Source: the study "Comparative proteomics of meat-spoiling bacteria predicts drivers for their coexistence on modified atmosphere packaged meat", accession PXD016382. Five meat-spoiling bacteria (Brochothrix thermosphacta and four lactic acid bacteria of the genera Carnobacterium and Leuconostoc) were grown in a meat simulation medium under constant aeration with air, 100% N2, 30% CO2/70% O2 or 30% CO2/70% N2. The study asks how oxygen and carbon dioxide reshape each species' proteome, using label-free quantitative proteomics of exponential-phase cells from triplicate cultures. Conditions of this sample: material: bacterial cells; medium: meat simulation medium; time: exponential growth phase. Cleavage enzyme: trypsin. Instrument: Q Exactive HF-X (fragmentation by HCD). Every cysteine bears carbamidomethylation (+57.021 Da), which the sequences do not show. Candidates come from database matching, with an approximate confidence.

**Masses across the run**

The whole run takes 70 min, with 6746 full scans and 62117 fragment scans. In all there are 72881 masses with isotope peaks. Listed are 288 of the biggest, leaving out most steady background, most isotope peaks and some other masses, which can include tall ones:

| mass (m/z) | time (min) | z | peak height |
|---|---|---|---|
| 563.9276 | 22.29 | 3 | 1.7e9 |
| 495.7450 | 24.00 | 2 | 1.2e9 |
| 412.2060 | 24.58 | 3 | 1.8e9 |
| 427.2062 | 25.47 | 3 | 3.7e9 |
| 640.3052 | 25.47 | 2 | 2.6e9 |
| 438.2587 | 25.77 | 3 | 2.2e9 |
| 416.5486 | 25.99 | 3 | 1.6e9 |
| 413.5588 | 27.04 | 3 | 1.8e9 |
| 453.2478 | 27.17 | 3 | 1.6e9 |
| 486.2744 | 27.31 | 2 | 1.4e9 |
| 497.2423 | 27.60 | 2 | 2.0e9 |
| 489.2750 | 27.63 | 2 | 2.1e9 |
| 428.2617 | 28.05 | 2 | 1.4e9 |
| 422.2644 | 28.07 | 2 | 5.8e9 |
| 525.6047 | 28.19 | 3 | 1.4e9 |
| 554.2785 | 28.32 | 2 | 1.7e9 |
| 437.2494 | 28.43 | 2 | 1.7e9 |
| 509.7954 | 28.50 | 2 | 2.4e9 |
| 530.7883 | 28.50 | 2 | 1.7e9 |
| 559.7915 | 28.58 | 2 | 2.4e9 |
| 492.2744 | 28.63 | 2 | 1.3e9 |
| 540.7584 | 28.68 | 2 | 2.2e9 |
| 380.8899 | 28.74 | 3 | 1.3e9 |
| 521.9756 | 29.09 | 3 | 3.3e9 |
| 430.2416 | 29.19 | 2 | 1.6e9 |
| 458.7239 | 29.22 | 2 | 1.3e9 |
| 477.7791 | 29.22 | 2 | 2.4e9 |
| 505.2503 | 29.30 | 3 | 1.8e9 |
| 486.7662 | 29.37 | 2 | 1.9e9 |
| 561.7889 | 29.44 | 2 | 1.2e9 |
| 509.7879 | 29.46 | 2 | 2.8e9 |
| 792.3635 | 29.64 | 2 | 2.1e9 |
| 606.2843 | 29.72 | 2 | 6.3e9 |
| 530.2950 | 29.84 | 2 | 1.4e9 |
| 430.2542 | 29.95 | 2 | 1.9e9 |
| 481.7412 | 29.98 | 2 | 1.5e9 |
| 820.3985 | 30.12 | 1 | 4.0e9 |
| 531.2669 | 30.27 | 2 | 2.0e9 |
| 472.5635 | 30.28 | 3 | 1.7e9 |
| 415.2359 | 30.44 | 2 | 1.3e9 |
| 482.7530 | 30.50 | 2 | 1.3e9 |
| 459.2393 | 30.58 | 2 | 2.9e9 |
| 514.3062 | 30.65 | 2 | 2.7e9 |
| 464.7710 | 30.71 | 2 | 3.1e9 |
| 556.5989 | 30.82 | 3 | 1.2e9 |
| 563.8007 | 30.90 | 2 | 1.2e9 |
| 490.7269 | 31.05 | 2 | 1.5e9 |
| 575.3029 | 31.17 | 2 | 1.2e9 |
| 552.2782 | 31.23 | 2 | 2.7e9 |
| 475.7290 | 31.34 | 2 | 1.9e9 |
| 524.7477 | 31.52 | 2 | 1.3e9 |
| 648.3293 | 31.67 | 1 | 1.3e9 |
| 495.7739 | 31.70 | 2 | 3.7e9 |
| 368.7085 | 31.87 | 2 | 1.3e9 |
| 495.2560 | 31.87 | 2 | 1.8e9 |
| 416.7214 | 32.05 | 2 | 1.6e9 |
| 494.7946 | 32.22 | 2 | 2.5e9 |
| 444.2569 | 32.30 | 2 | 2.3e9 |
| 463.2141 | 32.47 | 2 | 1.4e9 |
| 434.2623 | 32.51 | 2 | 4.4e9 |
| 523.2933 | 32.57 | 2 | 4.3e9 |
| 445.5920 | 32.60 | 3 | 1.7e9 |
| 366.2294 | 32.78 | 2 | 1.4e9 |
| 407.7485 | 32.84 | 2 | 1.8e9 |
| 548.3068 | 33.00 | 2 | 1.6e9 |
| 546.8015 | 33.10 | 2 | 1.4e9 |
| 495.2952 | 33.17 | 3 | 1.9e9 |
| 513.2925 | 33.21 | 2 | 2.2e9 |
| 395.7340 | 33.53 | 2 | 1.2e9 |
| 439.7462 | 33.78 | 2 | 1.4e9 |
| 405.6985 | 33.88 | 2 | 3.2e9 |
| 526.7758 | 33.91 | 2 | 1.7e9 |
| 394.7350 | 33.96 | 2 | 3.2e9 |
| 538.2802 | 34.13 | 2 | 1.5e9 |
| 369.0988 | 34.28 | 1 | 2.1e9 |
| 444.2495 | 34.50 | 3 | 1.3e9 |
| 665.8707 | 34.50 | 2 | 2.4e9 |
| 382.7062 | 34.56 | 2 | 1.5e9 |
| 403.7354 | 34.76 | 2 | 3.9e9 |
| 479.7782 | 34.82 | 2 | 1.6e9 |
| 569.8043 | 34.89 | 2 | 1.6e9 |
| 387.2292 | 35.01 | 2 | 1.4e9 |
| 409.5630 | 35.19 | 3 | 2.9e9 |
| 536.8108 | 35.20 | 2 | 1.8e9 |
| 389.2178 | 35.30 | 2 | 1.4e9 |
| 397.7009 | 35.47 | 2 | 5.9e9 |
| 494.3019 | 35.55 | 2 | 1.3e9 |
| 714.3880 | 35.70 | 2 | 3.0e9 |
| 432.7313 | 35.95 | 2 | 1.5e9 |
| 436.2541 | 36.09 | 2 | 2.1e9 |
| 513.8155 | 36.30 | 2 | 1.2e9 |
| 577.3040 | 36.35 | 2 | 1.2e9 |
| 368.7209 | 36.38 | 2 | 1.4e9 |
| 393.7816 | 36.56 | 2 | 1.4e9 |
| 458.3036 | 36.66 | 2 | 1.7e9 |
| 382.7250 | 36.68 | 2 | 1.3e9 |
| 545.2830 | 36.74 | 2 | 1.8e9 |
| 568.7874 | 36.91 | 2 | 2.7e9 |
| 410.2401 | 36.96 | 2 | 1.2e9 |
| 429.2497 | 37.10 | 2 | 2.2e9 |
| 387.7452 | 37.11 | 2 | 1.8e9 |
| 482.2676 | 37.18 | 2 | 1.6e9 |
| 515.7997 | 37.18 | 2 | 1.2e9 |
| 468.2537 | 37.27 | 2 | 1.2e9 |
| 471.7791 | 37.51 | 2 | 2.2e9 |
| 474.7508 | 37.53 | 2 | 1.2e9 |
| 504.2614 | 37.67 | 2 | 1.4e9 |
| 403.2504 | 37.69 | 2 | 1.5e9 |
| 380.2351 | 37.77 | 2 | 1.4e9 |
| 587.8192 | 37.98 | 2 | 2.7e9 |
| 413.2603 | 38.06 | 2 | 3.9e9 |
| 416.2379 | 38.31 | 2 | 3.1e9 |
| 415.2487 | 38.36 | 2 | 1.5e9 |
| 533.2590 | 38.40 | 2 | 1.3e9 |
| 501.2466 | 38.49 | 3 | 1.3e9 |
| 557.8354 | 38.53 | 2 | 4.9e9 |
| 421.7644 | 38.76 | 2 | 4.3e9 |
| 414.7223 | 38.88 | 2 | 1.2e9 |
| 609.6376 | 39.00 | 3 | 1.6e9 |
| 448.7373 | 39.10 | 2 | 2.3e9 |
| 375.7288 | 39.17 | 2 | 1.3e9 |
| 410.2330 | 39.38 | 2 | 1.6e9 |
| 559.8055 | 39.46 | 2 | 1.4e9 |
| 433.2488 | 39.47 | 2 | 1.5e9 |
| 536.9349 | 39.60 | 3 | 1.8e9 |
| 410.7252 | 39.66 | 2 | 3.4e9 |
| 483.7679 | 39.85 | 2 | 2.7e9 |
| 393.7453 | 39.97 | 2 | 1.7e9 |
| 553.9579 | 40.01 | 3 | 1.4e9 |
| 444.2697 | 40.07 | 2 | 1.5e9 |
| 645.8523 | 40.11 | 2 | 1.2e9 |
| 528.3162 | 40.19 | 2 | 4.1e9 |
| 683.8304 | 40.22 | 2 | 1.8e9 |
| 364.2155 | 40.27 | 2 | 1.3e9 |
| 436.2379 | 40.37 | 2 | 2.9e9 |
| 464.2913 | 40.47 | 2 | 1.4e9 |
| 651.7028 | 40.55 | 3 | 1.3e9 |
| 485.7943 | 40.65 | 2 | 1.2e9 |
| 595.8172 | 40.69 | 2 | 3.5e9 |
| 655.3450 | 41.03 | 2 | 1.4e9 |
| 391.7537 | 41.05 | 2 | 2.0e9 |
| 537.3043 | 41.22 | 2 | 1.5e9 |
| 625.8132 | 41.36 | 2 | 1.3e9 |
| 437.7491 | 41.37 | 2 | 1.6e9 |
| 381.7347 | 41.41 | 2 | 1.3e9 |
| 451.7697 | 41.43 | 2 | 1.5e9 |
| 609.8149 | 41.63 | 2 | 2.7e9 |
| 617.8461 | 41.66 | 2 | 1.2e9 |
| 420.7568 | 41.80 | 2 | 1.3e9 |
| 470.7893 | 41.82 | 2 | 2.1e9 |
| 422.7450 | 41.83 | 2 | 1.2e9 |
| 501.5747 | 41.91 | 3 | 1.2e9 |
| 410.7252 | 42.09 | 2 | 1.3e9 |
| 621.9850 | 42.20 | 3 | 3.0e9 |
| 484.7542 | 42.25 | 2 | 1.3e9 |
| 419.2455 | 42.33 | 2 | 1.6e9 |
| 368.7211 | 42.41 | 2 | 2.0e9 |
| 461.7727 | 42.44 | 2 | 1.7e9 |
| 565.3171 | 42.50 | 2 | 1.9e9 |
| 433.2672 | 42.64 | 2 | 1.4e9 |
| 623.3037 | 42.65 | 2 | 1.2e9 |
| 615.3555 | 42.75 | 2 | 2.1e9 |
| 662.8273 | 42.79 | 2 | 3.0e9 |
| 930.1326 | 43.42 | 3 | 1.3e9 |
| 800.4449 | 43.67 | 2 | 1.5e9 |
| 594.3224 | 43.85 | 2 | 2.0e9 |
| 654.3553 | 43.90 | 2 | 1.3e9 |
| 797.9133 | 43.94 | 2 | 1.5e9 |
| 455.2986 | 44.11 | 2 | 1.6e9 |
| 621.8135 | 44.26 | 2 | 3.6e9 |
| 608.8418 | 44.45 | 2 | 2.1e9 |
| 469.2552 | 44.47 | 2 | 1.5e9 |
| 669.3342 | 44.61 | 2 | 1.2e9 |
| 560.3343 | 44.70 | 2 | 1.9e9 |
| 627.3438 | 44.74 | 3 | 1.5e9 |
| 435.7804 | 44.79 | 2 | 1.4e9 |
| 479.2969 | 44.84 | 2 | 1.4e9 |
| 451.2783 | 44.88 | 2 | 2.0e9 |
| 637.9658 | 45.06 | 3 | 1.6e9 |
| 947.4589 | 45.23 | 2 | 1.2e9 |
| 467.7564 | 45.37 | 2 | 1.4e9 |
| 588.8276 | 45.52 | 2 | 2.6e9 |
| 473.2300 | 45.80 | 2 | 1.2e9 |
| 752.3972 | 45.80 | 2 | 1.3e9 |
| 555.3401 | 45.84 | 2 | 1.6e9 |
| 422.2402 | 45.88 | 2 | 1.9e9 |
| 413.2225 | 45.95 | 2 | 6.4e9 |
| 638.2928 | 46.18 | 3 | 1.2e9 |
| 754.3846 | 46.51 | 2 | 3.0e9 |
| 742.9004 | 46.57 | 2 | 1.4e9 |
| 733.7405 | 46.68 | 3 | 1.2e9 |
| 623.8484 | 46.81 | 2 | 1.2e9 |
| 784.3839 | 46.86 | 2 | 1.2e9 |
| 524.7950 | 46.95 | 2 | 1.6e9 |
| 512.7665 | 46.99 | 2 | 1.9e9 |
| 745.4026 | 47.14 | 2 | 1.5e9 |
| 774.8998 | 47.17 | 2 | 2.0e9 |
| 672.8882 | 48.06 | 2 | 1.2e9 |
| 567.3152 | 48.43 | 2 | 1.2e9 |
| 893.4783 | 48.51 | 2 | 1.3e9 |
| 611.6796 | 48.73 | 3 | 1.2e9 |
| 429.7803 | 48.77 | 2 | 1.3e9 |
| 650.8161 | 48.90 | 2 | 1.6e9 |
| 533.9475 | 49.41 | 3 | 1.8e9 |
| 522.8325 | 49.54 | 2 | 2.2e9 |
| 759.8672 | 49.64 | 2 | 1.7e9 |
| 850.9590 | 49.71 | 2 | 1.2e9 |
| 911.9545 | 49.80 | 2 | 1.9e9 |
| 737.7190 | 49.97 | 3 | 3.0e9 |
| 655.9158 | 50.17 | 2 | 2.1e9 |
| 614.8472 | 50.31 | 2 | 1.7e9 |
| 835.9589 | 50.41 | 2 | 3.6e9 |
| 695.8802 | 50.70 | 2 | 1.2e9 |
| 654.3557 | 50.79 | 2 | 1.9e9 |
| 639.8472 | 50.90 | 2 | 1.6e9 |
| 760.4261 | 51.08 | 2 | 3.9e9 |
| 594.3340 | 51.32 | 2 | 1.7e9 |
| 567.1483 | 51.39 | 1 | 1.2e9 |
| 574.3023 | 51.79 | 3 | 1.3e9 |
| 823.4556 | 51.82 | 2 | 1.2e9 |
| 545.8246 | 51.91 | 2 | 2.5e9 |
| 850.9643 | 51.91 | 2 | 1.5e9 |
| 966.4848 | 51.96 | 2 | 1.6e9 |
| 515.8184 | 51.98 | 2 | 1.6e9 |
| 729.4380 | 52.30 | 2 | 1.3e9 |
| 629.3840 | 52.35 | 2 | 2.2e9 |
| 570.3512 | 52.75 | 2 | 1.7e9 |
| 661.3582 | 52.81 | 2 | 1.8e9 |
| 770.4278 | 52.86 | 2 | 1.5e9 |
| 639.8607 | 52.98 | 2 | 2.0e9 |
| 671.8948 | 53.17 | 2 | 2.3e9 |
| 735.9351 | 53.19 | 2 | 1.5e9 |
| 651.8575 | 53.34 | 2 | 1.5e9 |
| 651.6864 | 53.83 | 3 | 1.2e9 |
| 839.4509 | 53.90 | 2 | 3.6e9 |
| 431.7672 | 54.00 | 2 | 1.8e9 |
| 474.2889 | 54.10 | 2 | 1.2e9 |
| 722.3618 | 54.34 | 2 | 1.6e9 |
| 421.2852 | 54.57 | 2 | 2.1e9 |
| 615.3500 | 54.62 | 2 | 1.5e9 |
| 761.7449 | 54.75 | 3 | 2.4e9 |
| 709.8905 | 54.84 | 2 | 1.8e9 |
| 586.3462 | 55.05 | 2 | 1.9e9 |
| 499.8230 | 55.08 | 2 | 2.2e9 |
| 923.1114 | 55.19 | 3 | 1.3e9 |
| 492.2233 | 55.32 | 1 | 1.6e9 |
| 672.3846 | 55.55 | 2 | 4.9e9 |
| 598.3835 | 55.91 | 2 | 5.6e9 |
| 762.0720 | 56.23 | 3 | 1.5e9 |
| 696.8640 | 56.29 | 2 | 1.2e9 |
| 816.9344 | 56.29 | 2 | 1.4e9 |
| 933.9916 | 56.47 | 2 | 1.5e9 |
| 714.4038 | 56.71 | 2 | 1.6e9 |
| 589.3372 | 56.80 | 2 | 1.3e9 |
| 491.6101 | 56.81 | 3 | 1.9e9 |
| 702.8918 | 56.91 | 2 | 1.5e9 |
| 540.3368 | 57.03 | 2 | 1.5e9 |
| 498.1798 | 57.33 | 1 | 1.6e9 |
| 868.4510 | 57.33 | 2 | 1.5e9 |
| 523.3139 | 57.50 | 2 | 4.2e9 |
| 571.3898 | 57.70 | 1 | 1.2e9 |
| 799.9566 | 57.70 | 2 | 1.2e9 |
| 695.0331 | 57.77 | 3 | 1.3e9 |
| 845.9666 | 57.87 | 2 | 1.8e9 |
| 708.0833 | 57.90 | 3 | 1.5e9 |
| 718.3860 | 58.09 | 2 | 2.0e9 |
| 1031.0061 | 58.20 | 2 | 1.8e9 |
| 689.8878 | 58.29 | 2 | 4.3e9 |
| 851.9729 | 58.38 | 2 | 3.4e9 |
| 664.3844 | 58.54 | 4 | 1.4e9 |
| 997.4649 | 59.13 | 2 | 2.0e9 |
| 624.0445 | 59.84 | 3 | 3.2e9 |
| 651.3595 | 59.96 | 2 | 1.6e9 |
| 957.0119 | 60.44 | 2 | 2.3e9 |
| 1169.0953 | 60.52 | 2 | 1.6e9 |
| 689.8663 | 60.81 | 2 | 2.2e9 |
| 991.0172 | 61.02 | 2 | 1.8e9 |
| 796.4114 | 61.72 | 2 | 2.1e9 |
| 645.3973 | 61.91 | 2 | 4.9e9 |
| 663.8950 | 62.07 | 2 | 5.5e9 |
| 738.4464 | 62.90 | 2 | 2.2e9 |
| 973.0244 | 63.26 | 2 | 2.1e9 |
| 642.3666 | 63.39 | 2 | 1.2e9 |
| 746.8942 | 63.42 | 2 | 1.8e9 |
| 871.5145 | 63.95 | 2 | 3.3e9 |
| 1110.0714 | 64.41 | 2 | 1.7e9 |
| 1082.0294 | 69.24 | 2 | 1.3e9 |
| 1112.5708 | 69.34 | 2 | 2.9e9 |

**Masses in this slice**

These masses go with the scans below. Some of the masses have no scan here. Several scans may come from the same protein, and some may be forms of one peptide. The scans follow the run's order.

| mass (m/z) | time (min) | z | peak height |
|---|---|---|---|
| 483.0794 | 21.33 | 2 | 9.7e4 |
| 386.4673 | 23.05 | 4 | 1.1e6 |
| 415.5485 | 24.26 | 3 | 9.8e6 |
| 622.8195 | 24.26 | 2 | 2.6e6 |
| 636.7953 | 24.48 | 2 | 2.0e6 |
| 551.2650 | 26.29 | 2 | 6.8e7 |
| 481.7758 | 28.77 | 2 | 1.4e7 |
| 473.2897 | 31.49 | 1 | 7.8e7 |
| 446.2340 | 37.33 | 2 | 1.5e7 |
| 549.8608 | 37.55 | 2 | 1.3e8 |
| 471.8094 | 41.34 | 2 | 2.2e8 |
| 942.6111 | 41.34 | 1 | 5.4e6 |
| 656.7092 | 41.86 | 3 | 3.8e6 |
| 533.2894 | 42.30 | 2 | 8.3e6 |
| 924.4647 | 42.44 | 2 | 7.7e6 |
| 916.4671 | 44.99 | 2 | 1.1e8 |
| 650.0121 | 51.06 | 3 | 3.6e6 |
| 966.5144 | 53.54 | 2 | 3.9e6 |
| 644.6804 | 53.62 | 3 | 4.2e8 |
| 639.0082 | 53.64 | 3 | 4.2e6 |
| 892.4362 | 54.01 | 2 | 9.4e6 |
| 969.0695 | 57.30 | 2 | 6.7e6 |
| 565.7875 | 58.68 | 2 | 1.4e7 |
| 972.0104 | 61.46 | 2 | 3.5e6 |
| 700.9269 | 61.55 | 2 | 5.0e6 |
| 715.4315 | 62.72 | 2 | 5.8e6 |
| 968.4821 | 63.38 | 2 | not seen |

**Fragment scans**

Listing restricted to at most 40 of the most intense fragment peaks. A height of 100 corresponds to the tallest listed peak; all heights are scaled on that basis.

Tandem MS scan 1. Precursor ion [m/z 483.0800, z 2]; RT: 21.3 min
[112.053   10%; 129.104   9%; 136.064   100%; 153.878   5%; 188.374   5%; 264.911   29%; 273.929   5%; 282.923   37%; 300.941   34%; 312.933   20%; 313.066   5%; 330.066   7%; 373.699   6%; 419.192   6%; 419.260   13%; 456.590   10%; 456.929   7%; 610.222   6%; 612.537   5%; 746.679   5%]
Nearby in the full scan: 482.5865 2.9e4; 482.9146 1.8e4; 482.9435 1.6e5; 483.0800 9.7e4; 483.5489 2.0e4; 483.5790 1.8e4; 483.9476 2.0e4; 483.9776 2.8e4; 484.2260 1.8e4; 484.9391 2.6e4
Peak labels: nothing assigned
Interpretation: not identified

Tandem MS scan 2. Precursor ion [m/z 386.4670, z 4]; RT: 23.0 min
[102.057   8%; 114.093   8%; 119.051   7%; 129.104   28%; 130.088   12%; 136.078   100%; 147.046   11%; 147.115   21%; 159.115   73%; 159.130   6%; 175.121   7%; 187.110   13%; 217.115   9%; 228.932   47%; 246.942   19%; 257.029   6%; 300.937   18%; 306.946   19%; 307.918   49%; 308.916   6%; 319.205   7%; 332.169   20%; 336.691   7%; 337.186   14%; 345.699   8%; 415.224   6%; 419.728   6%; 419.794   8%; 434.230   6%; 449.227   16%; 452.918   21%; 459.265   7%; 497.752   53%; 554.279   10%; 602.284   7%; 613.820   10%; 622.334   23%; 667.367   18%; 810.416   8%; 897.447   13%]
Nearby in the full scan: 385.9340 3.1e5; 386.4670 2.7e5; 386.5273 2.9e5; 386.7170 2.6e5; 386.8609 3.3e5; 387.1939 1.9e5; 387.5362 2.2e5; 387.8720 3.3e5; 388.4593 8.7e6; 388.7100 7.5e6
Peak labels: nothing assigned
Interpretation: unknown

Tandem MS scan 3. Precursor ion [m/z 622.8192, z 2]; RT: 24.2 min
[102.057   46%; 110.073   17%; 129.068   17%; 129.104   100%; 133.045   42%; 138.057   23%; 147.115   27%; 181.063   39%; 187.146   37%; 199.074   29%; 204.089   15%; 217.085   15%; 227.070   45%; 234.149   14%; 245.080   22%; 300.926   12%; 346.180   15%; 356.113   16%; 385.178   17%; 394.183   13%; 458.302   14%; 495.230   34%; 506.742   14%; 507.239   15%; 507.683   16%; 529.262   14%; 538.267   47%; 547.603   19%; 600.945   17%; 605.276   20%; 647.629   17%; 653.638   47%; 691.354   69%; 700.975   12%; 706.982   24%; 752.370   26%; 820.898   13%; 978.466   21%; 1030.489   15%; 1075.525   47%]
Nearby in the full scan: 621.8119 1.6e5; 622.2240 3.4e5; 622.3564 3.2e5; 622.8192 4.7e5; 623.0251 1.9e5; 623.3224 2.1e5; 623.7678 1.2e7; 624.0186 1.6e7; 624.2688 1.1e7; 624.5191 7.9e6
Peak labels:
m/z 187.146: a(2)
m/z 147.115: y(1)
m/z 385.178: b(7)²⁺
m/z 110.073: Imm-H
m/z 1030.489: y(9)
m/z 507.239: y(9)-NH3²⁺
m/z 506.742: y(9)-H2O²⁺
Interpretation: TIQDHSSISEK
Estimated confidence: high, 90%

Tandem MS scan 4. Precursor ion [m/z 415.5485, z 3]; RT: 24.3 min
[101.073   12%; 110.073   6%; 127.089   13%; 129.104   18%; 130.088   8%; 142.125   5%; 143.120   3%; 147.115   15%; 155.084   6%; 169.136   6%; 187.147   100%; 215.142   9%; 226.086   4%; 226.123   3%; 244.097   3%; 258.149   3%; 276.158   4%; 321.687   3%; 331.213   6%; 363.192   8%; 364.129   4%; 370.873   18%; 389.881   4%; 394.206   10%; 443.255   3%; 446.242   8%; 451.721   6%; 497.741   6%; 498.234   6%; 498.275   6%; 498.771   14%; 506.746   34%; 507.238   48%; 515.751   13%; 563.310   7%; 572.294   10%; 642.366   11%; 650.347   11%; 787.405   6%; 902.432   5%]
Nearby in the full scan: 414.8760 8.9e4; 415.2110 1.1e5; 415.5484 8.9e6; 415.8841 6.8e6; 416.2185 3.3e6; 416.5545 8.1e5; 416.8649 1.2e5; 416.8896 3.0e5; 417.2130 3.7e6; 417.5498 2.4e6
Peak labels:
m/z 187.147: a(2)
m/z 507.238: y(9)-NH3²⁺
m/z 506.746: y(9)-H2O²⁺
m/z 129.104: y(1)-H2O
m/z 147.115: y(1)
m/z 515.751: y(9)²⁺
m/z 101.073: Imm-Q
m/z 650.347: y(6)
m/z 572.294: y(10)²⁺
m/z 394.206: y(7)²⁺
m/z 215.142: b(2)
m/z 363.192: y(3)
m/z 130.088: y(1)-NH3
m/z 563.310: y(5)
m/z 787.405: y(7)
m/z 451.721: y(8)²⁺
m/z 110.073: Imm-H
m/z 902.432: y(8)
m/z 276.158: y(2)
m/z 244.097: int QD
m/z 258.149: y(2)-H2O
Interpretation: TIQDHSSISEK
Estimated confidence: very high, 99%

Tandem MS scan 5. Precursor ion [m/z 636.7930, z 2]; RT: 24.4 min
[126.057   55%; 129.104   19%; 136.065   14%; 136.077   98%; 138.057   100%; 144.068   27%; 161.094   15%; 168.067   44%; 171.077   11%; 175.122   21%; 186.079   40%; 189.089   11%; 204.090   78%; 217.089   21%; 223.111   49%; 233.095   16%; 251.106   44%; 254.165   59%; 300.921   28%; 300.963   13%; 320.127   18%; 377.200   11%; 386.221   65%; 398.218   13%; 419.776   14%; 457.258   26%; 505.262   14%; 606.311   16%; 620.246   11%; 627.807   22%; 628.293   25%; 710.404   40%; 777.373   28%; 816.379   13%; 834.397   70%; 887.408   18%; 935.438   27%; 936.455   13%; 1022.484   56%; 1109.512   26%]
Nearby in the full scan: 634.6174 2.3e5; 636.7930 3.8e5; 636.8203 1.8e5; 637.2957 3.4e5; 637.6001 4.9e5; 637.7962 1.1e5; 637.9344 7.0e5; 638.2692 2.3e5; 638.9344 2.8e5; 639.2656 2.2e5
Peak labels:
m/z 136.077: Imm-Y
m/z 834.397: y(8)
m/z 1022.484: y(10)
m/z 223.111: a(2)
m/z 251.106: b(2)
m/z 777.373: y(7)
m/z 935.438: y(9)
m/z 1109.512: y(11)
m/z 175.122: y(1)
m/z 320.127: b(3)-H2O
m/z 606.311: y(5)
m/z 233.095: b(2)-H2O
m/z 505.262: y(4)
m/z 816.379: y(8)-H2O
m/z 377.200: y(3)
Interpretation: YSSTGGNTQMAR
Estimated confidence: very high, 99%

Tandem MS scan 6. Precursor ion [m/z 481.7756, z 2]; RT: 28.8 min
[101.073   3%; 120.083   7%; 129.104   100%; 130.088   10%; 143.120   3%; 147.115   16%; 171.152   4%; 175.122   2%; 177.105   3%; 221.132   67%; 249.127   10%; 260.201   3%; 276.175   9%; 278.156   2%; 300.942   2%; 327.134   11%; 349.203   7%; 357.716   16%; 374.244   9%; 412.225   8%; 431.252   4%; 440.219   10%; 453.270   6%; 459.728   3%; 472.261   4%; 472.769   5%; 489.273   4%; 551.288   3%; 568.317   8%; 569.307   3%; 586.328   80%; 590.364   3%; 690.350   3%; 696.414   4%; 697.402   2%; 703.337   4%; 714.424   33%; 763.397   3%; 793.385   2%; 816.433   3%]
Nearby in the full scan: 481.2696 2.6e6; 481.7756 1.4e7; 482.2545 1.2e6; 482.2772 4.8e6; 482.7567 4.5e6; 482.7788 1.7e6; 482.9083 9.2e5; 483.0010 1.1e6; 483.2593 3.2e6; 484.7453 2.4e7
Peak labels:
m/z 129.104: y(1)-H2O
m/z 586.328: y(5)
m/z 221.132: a(2)
m/z 714.424: y(6)
m/z 147.115: y(1)
m/z 357.716: y(6)²⁺
m/z 327.134: int PDN
m/z 249.127: b(2)
m/z 130.088: y(1)-NH3
m/z 440.219: int PDNI
m/z 276.175: int FK
m/z 374.244: y(3)
m/z 568.317: y(5)-H2O
m/z 349.203: y(6)-NH3²⁺
m/z 120.083: Imm-F
m/z 472.769: prec-H2O²⁺
m/z 696.414: y(6)-H2O
m/z 489.273: y(4)
m/z 431.252: y(7)²⁺
m/z 569.307: y(5)-NH3
m/z 816.433: b(7)
m/z 260.201: y(2)
m/z 697.402: y(6)-NH3
Interpretation: TFKPDNIK
Estimated confidence: very high, 99%

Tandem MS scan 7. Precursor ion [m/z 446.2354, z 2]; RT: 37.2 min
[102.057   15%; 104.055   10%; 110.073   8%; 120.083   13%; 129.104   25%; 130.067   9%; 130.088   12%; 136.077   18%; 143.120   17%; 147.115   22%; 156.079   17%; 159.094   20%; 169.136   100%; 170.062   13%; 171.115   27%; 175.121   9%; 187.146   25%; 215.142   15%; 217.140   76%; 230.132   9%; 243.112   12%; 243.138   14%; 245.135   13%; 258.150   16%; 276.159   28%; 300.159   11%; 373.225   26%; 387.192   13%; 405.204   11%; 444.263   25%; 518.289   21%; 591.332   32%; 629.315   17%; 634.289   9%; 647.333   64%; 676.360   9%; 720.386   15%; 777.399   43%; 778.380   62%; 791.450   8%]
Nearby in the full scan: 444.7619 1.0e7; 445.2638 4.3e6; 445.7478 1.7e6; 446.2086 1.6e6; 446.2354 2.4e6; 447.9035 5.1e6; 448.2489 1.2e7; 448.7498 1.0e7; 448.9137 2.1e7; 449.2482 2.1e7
Peak labels: nothing assigned
Interpretation: unassigned

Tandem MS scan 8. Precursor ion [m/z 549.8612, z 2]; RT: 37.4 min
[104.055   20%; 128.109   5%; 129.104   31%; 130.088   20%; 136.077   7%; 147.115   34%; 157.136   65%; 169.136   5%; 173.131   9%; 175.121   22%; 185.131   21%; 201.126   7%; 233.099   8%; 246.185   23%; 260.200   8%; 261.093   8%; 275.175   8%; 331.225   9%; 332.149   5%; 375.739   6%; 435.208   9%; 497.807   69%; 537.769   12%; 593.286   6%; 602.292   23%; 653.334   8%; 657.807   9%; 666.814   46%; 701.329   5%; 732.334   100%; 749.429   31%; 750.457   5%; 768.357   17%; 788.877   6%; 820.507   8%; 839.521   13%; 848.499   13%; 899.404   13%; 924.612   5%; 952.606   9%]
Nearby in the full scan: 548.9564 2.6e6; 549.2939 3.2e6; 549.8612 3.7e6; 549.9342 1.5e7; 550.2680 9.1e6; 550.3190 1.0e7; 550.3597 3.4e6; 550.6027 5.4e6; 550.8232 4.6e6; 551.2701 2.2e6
Peak labels:
m/z 147.115: y(1)
m/z 130.088: y(1)-NH3
m/z 839.521: b(8)
m/z 952.606: b(9)
m/z 260.200: y(2)
m/z 375.739: b(7)-H2O²⁺
m/z 750.457: b(7)-H2O
Interpretation: RLVQVATALK
Estimated confidence: low, 40%
Lower-ranked matches: RLEKQIAIK [very low, 20%]; something else [low, 40%]
Different peptides fit this precursor.

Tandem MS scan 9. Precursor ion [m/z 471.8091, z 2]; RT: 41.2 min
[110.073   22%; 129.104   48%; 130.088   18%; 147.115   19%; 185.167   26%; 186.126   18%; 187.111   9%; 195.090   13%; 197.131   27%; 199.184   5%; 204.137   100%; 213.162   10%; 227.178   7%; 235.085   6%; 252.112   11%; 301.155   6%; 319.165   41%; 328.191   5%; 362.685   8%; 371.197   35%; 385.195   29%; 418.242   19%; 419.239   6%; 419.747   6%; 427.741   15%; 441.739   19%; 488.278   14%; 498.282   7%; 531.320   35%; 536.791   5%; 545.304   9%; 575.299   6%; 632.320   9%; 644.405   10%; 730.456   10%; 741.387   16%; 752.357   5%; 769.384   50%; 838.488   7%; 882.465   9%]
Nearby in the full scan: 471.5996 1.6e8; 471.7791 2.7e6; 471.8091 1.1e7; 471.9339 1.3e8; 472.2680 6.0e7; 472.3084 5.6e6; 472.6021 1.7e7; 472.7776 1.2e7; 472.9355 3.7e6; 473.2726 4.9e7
Peak labels:
m/z 185.167: a(2)
m/z 147.115: y(1)
m/z 130.088: y(1)-NH3
m/z 213.162: b(2)
m/z 730.456: y(7)
Interpretation: LVQVATALK
Estimated confidence: high, 90%

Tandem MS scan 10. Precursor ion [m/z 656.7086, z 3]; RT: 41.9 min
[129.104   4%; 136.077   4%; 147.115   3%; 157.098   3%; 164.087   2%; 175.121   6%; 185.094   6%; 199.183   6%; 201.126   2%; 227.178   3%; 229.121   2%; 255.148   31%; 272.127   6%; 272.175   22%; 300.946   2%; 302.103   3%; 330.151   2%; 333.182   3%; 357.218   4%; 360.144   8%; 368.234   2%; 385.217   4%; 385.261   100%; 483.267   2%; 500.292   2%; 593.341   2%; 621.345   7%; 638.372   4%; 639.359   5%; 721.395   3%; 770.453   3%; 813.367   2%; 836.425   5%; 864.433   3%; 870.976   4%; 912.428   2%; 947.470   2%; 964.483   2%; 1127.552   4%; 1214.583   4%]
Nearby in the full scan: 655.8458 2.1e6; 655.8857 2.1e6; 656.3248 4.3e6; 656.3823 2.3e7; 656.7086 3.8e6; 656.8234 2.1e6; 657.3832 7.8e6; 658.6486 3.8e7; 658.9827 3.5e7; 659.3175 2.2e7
Peak labels: nothing assigned
Interpretation: no peptide assigned

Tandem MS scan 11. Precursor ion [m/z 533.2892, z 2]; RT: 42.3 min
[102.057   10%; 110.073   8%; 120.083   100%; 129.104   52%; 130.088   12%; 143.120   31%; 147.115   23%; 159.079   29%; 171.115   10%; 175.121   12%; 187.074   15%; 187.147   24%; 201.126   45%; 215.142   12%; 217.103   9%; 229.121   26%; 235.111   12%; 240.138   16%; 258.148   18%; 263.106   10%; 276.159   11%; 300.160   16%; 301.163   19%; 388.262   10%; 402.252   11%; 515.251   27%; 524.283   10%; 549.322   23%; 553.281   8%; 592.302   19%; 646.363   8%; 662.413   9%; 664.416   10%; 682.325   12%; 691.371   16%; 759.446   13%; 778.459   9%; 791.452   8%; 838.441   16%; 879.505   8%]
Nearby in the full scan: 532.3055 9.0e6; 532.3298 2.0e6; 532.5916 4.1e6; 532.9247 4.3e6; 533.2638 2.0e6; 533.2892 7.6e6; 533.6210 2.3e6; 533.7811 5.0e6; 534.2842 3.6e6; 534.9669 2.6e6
Peak labels:
m/z 129.104: y(1)-H2O
m/z 159.079: a(2)
m/z 147.115: y(1)
m/z 258.148: y(2)-NH3
m/z 187.074: b(2)
m/z 130.088: y(1)-NH3
m/z 664.416: y(5)
m/z 388.262: y(3)
m/z 524.283: prec-H2O²⁺
m/z 778.459: y(6)
m/z 879.505: y(7)
Interpretation: DATNYLLQK
Estimated confidence: very high, 99%

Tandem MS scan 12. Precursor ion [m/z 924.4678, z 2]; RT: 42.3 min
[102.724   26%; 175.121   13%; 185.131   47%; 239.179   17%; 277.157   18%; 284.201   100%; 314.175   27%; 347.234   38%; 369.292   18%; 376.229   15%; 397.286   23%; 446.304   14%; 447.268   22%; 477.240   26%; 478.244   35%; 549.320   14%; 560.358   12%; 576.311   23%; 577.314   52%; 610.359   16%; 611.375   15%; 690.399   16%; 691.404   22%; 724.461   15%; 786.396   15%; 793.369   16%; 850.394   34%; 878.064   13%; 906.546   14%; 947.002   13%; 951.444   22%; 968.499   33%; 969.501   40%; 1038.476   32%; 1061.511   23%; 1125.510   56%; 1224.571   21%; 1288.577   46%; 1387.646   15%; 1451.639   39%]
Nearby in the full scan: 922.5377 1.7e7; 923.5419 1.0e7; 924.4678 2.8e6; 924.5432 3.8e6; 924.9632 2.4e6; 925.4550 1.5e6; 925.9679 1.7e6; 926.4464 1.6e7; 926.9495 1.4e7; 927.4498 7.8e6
Peak labels:
m/z 284.201: b(3)
m/z 1125.510: y(11)
m/z 185.131: b(2)
m/z 1288.577: y(12)
m/z 1451.639: y(13)
m/z 850.394: y(8)
m/z 1038.476: y(10)
m/z 397.286: b(4)
m/z 1061.511: y(11)-CH4SO
m/z 447.268: int AVIY
m/z 951.444: y(9)
m/z 1224.571: y(12)-CH4SO
m/z 277.157: int IY
m/z 369.292: a(4)
m/z 793.369: y(7)
m/z 1387.646: y(13)-CH4SO
m/z 376.229: int VIY
m/z 786.396: y(8)-CH4SO
m/z 175.121: y(1)
Interpretation: IAVIYYSSTGGNTQM[Oxidation]AR
Estimated confidence: very high, 99%

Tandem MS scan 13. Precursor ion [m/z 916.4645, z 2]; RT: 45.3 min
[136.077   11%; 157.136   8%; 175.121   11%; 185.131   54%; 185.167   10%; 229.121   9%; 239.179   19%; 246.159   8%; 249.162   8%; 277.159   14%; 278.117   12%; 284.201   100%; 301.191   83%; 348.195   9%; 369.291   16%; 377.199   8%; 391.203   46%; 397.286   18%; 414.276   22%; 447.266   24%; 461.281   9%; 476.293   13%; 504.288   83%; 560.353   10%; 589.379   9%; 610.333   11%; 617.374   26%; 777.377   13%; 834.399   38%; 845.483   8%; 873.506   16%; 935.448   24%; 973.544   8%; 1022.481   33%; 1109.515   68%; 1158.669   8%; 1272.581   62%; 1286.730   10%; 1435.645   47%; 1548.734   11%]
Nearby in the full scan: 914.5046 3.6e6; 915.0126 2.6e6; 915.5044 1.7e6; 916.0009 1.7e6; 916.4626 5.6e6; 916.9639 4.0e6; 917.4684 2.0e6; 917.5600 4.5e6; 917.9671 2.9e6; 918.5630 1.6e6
Relative to scan 12, this peptide measures about 16.01 Da lighter. Recurring here: that scan's b(2), b(3), b(4) and y(1). Moved by the same mass: scan 12's y(7) to 777.377, y(8) to 834.399, y(9) to 935.448, y(10) to 1022.481, y(11) to 1109.515.
Peak labels:
m/z 284.201: b(3)
m/z 1109.515: y(11)
m/z 1272.581: y(12)
m/z 185.131: b(2)
m/z 1435.645: y(13)
m/z 834.399: y(8)
m/z 1022.481: y(10)
m/z 935.448: y(9)
m/z 447.266: int AVIY
m/z 397.286: b(4)
m/z 369.291: a(4)
m/z 277.159: int IY
m/z 777.377: y(7)
m/z 136.077: Imm-Y
m/z 1548.734: y(14)
m/z 175.121: y(1)
m/z 560.353: b(5)
m/z 377.199: y(3)
m/z 246.159: y(2)
m/z 249.162: int IY-CO
m/z 157.136: a(2)
Interpretation: IAVIYYSSTGGNTQMAR
Estimated confidence: very high, 99%

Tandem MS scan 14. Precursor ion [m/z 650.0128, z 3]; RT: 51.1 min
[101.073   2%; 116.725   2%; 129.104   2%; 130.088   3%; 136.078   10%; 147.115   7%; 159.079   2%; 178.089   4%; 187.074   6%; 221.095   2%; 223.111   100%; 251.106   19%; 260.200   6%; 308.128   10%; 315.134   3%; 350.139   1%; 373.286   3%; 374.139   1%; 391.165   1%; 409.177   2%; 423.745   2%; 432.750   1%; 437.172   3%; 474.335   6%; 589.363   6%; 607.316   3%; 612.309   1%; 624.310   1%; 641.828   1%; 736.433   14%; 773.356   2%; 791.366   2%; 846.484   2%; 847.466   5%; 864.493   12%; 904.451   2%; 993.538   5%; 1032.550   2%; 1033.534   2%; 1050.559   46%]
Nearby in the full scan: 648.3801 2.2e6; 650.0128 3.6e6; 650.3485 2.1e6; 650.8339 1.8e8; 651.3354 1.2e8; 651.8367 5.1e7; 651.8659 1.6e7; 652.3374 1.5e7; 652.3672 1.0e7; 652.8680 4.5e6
Peak labels: nothing assigned
Interpretation: no reliable match

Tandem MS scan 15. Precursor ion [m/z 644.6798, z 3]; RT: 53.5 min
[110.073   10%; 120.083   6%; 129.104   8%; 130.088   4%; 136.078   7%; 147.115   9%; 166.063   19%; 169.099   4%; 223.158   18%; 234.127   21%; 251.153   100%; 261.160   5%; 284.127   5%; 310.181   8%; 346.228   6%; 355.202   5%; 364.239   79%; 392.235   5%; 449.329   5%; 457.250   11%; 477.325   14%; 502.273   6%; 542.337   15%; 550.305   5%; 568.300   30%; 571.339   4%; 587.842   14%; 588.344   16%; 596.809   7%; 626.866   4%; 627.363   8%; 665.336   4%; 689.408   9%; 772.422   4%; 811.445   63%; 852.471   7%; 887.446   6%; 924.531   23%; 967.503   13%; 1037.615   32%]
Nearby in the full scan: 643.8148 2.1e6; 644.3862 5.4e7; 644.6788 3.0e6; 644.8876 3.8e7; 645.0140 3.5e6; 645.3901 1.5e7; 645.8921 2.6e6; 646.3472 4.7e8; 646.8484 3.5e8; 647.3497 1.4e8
Peak labels:
m/z 457.250: y(3)-NH3
m/z 110.073: Imm-H
m/z 887.446: y(7)
m/z 550.305: b(5)
m/z 571.339: y(4)
m/z 772.422: y(6)
Interpretation: VHELAPDVAIDSNPLWR
Estimated confidence: high, 90%

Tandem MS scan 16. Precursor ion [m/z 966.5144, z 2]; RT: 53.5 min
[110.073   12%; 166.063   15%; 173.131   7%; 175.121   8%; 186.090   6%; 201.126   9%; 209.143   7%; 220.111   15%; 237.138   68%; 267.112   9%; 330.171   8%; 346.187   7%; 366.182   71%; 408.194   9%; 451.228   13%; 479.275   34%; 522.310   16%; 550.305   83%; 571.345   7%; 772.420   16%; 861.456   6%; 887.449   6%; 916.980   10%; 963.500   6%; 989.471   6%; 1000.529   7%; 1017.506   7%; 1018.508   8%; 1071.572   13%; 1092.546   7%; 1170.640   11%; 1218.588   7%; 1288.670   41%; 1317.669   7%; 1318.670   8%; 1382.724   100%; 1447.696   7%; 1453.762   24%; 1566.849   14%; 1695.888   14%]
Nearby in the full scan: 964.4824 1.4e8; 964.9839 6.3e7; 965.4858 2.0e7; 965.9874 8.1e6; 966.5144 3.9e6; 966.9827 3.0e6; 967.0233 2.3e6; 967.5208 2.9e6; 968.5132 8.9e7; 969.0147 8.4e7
The same neutral mass as scan 15, in a different charge state and at about the same time. Shared peaks include scan 15's b(5), y(4), y(6) and y(7).
Peak labels:
m/z 1382.724: y(12)
m/z 550.305: b(5)
m/z 366.182: b(3)
m/z 237.138: b(2)
m/z 1453.762: y(13)
m/z 522.310: a(5)
m/z 772.420: y(6)
m/z 1566.849: y(14)
m/z 1695.888: y(15)
m/z 1071.572: y(9)
m/z 110.073: Imm-H
m/z 1170.640: y(10)
m/z 916.980: y(16)²⁺
m/z 267.112: int HE
m/z 175.121: y(1)
m/z 209.143: a(2)
m/z 1000.529: y(8)
m/z 571.345: y(4)
m/z 861.456: b(8)
m/z 887.449: y(7)
Interpretation: VHELAPDVAIDSNPLWR
Estimated confidence: very high, 99%

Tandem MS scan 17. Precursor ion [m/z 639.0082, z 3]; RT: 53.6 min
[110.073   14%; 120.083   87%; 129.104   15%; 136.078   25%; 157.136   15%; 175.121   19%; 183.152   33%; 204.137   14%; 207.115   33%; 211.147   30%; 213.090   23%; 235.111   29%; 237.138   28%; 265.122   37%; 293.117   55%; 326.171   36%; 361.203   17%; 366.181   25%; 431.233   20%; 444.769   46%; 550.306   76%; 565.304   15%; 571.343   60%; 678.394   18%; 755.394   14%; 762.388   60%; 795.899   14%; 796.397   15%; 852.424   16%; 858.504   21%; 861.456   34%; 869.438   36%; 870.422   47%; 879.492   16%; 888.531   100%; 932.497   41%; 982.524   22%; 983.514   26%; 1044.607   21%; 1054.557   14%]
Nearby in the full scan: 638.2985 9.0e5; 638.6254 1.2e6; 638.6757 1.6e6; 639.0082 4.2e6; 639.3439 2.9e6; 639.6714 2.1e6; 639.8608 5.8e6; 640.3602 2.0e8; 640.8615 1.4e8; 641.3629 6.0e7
Against scan 16, this peptide measures about 17.01 Da lighter. Shared peaks include that scan's b(2), b(3), b(5), b(8), y(1) and y(4). Shifted by that mass: scan 16's y(6) to 755.394, y(7) to 870.422, y(8) to 983.514.
Peak labels:
m/z 550.306: b(5)
m/z 762.388: b(7)
m/z 571.343: y(4)
m/z 870.422: y(7)
m/z 932.497: b(9)
m/z 326.171: y(5)-NH3²⁺
m/z 861.456: b(8)
m/z 183.152: int PL-CO
m/z 211.147: int PL
m/z 237.138: b(2)
m/z 983.514: y(8)
m/z 366.181: b(3)
m/z 213.090: int PD
m/z 431.233: b(8)²⁺
m/z 175.121: y(1)
m/z 361.203: y(2)
m/z 110.073: Imm-H
m/z 755.394: y(6)
Interpretation: VHELAPDVAIDSN[Ammonia-loss]PLWR
Estimated confidence: moderate, 75%
Lower-ranked matches: something else [very low, 25%]

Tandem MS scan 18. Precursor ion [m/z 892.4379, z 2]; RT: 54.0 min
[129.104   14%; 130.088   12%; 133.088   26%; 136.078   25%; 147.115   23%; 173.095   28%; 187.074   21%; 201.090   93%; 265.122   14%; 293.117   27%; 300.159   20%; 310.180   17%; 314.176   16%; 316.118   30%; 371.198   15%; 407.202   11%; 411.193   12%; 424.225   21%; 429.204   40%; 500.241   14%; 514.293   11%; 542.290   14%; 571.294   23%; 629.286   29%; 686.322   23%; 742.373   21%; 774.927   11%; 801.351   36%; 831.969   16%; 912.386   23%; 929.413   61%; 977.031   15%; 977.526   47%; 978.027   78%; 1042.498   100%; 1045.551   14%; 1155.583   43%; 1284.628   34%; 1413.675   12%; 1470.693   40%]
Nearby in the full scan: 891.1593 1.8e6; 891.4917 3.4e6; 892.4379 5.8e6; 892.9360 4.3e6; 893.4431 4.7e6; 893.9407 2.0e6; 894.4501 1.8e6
Peak labels:
m/z 1042.498: y(8)
m/z 201.090: b(2)
m/z 929.413: y(7)
m/z 1155.583: y(9)
m/z 429.204: int EIGE
m/z 1470.693: y(12)
m/z 801.351: y(6)
m/z 1284.628: y(10)
m/z 316.118: int GEE
m/z 629.286: b(6)
m/z 173.095: a(2)
m/z 136.078: Imm-Y
m/z 686.322: y(5)
m/z 571.294: y(4)
m/z 912.386: y(7)-NH3
m/z 147.115: y(1)
m/z 187.074: int GE
m/z 742.373: b(7)
m/z 424.225: y(3)
m/z 300.159: int EIG
m/z 310.180: y(2)
m/z 314.176: b(3)
m/z 371.198: b(4)
m/z 129.104: y(1)-H2O
m/z 500.241: b(5)
m/z 1413.675: y(11)
m/z 130.088: y(1)-NH3
m/z 407.202: y(3)-NH3
Interpretation: AEIGEEIIQDDFNYK
Estimated confidence: very high, 99%

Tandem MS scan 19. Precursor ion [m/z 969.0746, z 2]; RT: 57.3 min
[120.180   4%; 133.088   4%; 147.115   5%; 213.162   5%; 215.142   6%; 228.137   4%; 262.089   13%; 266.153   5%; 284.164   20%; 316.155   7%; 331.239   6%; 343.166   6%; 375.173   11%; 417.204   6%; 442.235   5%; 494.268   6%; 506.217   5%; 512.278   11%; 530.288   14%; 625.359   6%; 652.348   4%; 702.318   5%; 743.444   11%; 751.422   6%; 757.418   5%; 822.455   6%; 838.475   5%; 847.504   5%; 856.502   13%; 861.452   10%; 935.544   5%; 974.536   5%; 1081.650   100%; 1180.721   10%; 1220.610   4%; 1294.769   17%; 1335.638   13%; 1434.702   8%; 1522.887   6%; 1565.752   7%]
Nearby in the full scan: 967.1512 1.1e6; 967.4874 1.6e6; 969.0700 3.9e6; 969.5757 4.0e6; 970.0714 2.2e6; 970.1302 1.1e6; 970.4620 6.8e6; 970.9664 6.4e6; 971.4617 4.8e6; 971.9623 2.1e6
Peak labels:
m/z 1081.650: y(10)
m/z 284.164: b(3)-H2O
m/z 1294.769: y(12)
m/z 530.288: b(5)
m/z 743.444: y(7)
m/z 512.278: b(5)-H2O
m/z 1180.721: y(11)
m/z 316.155: int SID
m/z 215.142: b(2)
m/z 625.359: b(6)-H2O
m/z 417.204: int TSID
m/z 1522.887: y(14)
m/z 331.239: y(3)
m/z 343.166: int DIN
m/z 442.235: int DINV
m/z 838.475: b(8)-H2O
m/z 757.418: b(7)
m/z 147.115: y(1)
m/z 935.544: b(9)-H2O
m/z 228.137: int IN
m/z 652.348: int PQLGQQ
Interpretation: LTSIDINVPQLGQQVALK
Estimated confidence: very high, 99%

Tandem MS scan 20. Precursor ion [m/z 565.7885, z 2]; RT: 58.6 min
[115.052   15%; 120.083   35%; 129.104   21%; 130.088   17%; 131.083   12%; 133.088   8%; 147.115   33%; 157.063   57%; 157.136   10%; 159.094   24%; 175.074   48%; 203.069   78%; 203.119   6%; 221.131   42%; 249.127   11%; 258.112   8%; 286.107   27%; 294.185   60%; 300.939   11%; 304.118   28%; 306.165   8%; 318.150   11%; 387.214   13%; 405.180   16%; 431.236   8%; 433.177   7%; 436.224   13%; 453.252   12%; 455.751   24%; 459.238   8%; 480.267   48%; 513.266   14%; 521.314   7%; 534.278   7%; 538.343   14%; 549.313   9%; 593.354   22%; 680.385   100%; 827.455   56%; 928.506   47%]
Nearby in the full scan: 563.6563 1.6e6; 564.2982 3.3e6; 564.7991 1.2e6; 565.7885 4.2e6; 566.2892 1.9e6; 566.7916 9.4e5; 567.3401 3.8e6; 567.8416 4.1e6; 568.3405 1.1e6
Peak labels:
m/z 680.385: y(5)
m/z 203.069: b(2)
m/z 294.185: y(2)
m/z 827.455: y(6)
m/z 480.267: y(3)
m/z 175.074: a(2)
m/z 928.506: y(7)
m/z 221.131: int TF-CO
m/z 120.083: Imm-F
m/z 147.115: y(1)
m/z 304.118: b(3)
m/z 286.107: b(3)-H2O
m/z 455.751: y(7)-H2O²⁺
m/z 159.094: Imm-W
m/z 593.354: y(4)
m/z 129.104: y(1)-H2O
m/z 130.088: y(1)-NH3
m/z 513.266: y(8)-H2O²⁺
m/z 249.127: int TF
m/z 534.278: int FSLW
m/z 433.177: b(4)-H2O
Interpretation: SDTFSLWFK
Estimated confidence: very high, 99%

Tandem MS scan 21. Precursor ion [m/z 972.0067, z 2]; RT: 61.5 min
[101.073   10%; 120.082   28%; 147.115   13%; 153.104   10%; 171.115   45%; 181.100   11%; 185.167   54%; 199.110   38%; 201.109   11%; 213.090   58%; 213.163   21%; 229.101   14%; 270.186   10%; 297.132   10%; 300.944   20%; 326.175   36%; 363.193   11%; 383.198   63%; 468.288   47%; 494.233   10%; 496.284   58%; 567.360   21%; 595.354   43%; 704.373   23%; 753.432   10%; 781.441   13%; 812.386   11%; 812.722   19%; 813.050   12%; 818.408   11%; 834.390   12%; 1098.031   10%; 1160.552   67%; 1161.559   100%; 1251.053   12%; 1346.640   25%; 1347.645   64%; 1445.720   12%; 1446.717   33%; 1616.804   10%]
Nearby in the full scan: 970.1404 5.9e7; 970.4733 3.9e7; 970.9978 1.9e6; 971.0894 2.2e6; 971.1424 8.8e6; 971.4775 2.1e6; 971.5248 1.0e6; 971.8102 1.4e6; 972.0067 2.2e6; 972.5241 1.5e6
Peak labels: nothing assigned
Interpretation: unknown

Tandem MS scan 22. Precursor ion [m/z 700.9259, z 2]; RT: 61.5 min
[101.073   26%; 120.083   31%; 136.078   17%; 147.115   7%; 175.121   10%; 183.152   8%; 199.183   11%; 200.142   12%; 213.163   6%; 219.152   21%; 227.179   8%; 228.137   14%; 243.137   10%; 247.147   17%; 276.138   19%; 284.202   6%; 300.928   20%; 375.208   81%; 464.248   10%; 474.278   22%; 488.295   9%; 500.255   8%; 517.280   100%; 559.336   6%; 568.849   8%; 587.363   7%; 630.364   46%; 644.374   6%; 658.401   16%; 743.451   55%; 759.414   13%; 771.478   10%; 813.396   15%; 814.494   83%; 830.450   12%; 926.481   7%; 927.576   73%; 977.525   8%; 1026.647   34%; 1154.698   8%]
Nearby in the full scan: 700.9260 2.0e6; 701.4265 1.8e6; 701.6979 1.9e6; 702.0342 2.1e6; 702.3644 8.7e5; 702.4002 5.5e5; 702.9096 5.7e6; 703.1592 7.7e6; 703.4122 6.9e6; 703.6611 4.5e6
Peak labels:
m/z 517.280: y(5)
m/z 814.494: y(8)
m/z 375.208: b(3)
m/z 927.576: y(9)
m/z 743.451: y(7)
m/z 630.364: y(6)
m/z 1026.647: y(10)
m/z 120.083: Imm-F
m/z 101.073: Imm-Q
m/z 474.278: b(4)
m/z 219.152: a(2)
m/z 276.138: int FQ
m/z 247.147: b(2)
m/z 658.401: b(6)
m/z 228.137: int QV
m/z 200.142: int QV-CO
m/z 199.183: int LI-CO
m/z 175.121: y(1)
m/z 488.295: int FQVL
m/z 568.849: y(11)-H2O²⁺
m/z 1154.698: y(11)
m/z 500.255: y(5)-NH3
m/z 227.179: int LI
m/z 587.363: b(5)
m/z 284.202: int VLA
m/z 213.163: int VL
Interpretation: VFQVLALIPGTSR
Estimated confidence: very high, 99%

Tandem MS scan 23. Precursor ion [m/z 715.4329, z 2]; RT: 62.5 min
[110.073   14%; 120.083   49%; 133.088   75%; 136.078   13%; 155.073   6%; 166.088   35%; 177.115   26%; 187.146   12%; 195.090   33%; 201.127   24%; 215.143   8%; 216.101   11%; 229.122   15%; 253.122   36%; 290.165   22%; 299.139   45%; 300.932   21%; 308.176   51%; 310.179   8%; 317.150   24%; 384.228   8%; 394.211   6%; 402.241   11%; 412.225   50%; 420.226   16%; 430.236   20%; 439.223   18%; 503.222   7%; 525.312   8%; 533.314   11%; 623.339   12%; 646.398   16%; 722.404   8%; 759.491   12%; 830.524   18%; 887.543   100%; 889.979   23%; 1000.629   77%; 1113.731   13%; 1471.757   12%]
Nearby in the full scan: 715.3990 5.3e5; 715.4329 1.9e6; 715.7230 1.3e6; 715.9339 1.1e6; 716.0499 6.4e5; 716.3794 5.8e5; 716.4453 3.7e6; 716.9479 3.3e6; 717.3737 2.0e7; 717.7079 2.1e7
Peak labels:
m/z 887.543: y(9)
m/z 1000.629: y(10)
m/z 412.225: b(5)-H2O
m/z 299.139: b(4)-H2O
m/z 317.150: b(4)
m/z 430.236: b(5)
m/z 830.524: y(8)
m/z 646.398: y(6)
m/z 420.226: y(4)
m/z 187.146: int TI-CO
m/z 759.491: y(7)
m/z 533.314: y(5)
m/z 216.101: b(3)
m/z 402.241: a(5)
m/z 215.143: int TI
m/z 525.312: b(6)-H2O
Interpretation: SGATIIGAIILGTSR
Estimated confidence: high, 95%

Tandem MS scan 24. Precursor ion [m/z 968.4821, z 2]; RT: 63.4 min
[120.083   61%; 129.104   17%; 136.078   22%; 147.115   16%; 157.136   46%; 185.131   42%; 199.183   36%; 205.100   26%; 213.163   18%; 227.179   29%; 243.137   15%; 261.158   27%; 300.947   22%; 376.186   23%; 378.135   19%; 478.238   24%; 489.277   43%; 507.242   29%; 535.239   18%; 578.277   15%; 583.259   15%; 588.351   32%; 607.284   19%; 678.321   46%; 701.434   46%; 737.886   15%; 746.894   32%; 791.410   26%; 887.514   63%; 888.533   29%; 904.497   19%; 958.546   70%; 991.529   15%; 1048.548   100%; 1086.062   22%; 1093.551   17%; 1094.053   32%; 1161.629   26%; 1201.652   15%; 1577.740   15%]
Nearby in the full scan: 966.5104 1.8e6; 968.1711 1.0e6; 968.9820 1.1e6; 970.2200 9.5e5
Peak labels: nothing assigned
Interpretation: unidentified

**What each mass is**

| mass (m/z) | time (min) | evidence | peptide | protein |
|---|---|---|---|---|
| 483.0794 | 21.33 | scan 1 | unknown | - |
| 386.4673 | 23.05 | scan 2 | unknown | - |
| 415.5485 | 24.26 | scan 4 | TIQDHSSISEK | LacI family transcriptional regulator (A0A2R8A4C4) |
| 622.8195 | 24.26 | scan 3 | TIQDHSSISEK | LacI family transcriptional regulator (A0A2R8A4C4) |
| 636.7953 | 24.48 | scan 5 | YSSTGGNTQMAR | wrbA |
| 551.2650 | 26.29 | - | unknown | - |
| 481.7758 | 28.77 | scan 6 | TFKPDNIK | DUF4352 domain-containing protein (A0A5F0MHQ3) |
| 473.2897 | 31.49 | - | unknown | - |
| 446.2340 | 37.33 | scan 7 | unknown | - |
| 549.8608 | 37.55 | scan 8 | RLVQVATALK (only a guess) | wrbA, if the peptide is right |
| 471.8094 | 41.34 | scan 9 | LVQVATALK | wrbA |
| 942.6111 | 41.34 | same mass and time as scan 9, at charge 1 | LVQVATALK | wrbA |
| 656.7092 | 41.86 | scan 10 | unknown | - |
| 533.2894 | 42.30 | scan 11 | DATNYLLQK | LacI family transcriptional regulator (A0A2R8A4C4) |
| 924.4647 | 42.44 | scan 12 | IAVIYYSSTGGNTQM[Oxidation]AR | wrbA |
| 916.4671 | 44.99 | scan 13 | IAVIYYSSTGGNTQMAR | wrbA |
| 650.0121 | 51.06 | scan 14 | unknown | - |
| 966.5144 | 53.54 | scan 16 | VHELAPDVAIDSNPLWR | wrbA |
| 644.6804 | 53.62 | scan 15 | VHELAPDVAIDSNPLWR | wrbA |
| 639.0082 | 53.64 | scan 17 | VHELAPDVAIDSN[Ammonia-loss]PLWR (uncertain) | wrbA, if the peptide is right |
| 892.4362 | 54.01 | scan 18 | AEIGEEIIQDDFNYK | DUF4352 domain-containing protein (A0A5F0MHQ3) |
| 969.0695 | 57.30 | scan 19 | LTSIDINVPQLGQQVALK | LacI family transcriptional regulator (A0A2R8A4C4) |
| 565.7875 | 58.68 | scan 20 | SDTFSLWFK | uppP |
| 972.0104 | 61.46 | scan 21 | unknown | - |
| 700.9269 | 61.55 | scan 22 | VFQVLALIPGTSR | uppP |
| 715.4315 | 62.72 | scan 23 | SGATIIGAIILGTSR | uppP |
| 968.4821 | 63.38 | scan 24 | unknown | - |

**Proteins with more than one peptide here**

- Scans 3, 4, 11 and 19: 3 peptides of LacI family transcriptional regulator (CKN69_04730, A0A2R8A4C4). These scans cover residues 22-32, 173-181 and 294-311 of its 341 residues.
- Scans 5, 9, 12, 13, 15 and 16: 4 peptides of NAD(P)H:quinone oxidoreductase (wrbA, A0A2R8A1T9). These scans cover residues 6-22, 40-56 and 193-201 of its 204 residues. Scans 8 and 17 may belong here too.
- Scans 6 and 18: 2 peptides of DUF4352 domain-containing protein (CKN69_01020, A0A5F0MHQ3). These scans cover residues 34-48 and 93-100 of its 154 residues.
- Scans 20, 22 and 23: 3 peptides of Undecaprenyl-diphosphatase (uppP, A0AAW8RAN6). These scans cover residues 80-88 and 158-185 of its 272 residues.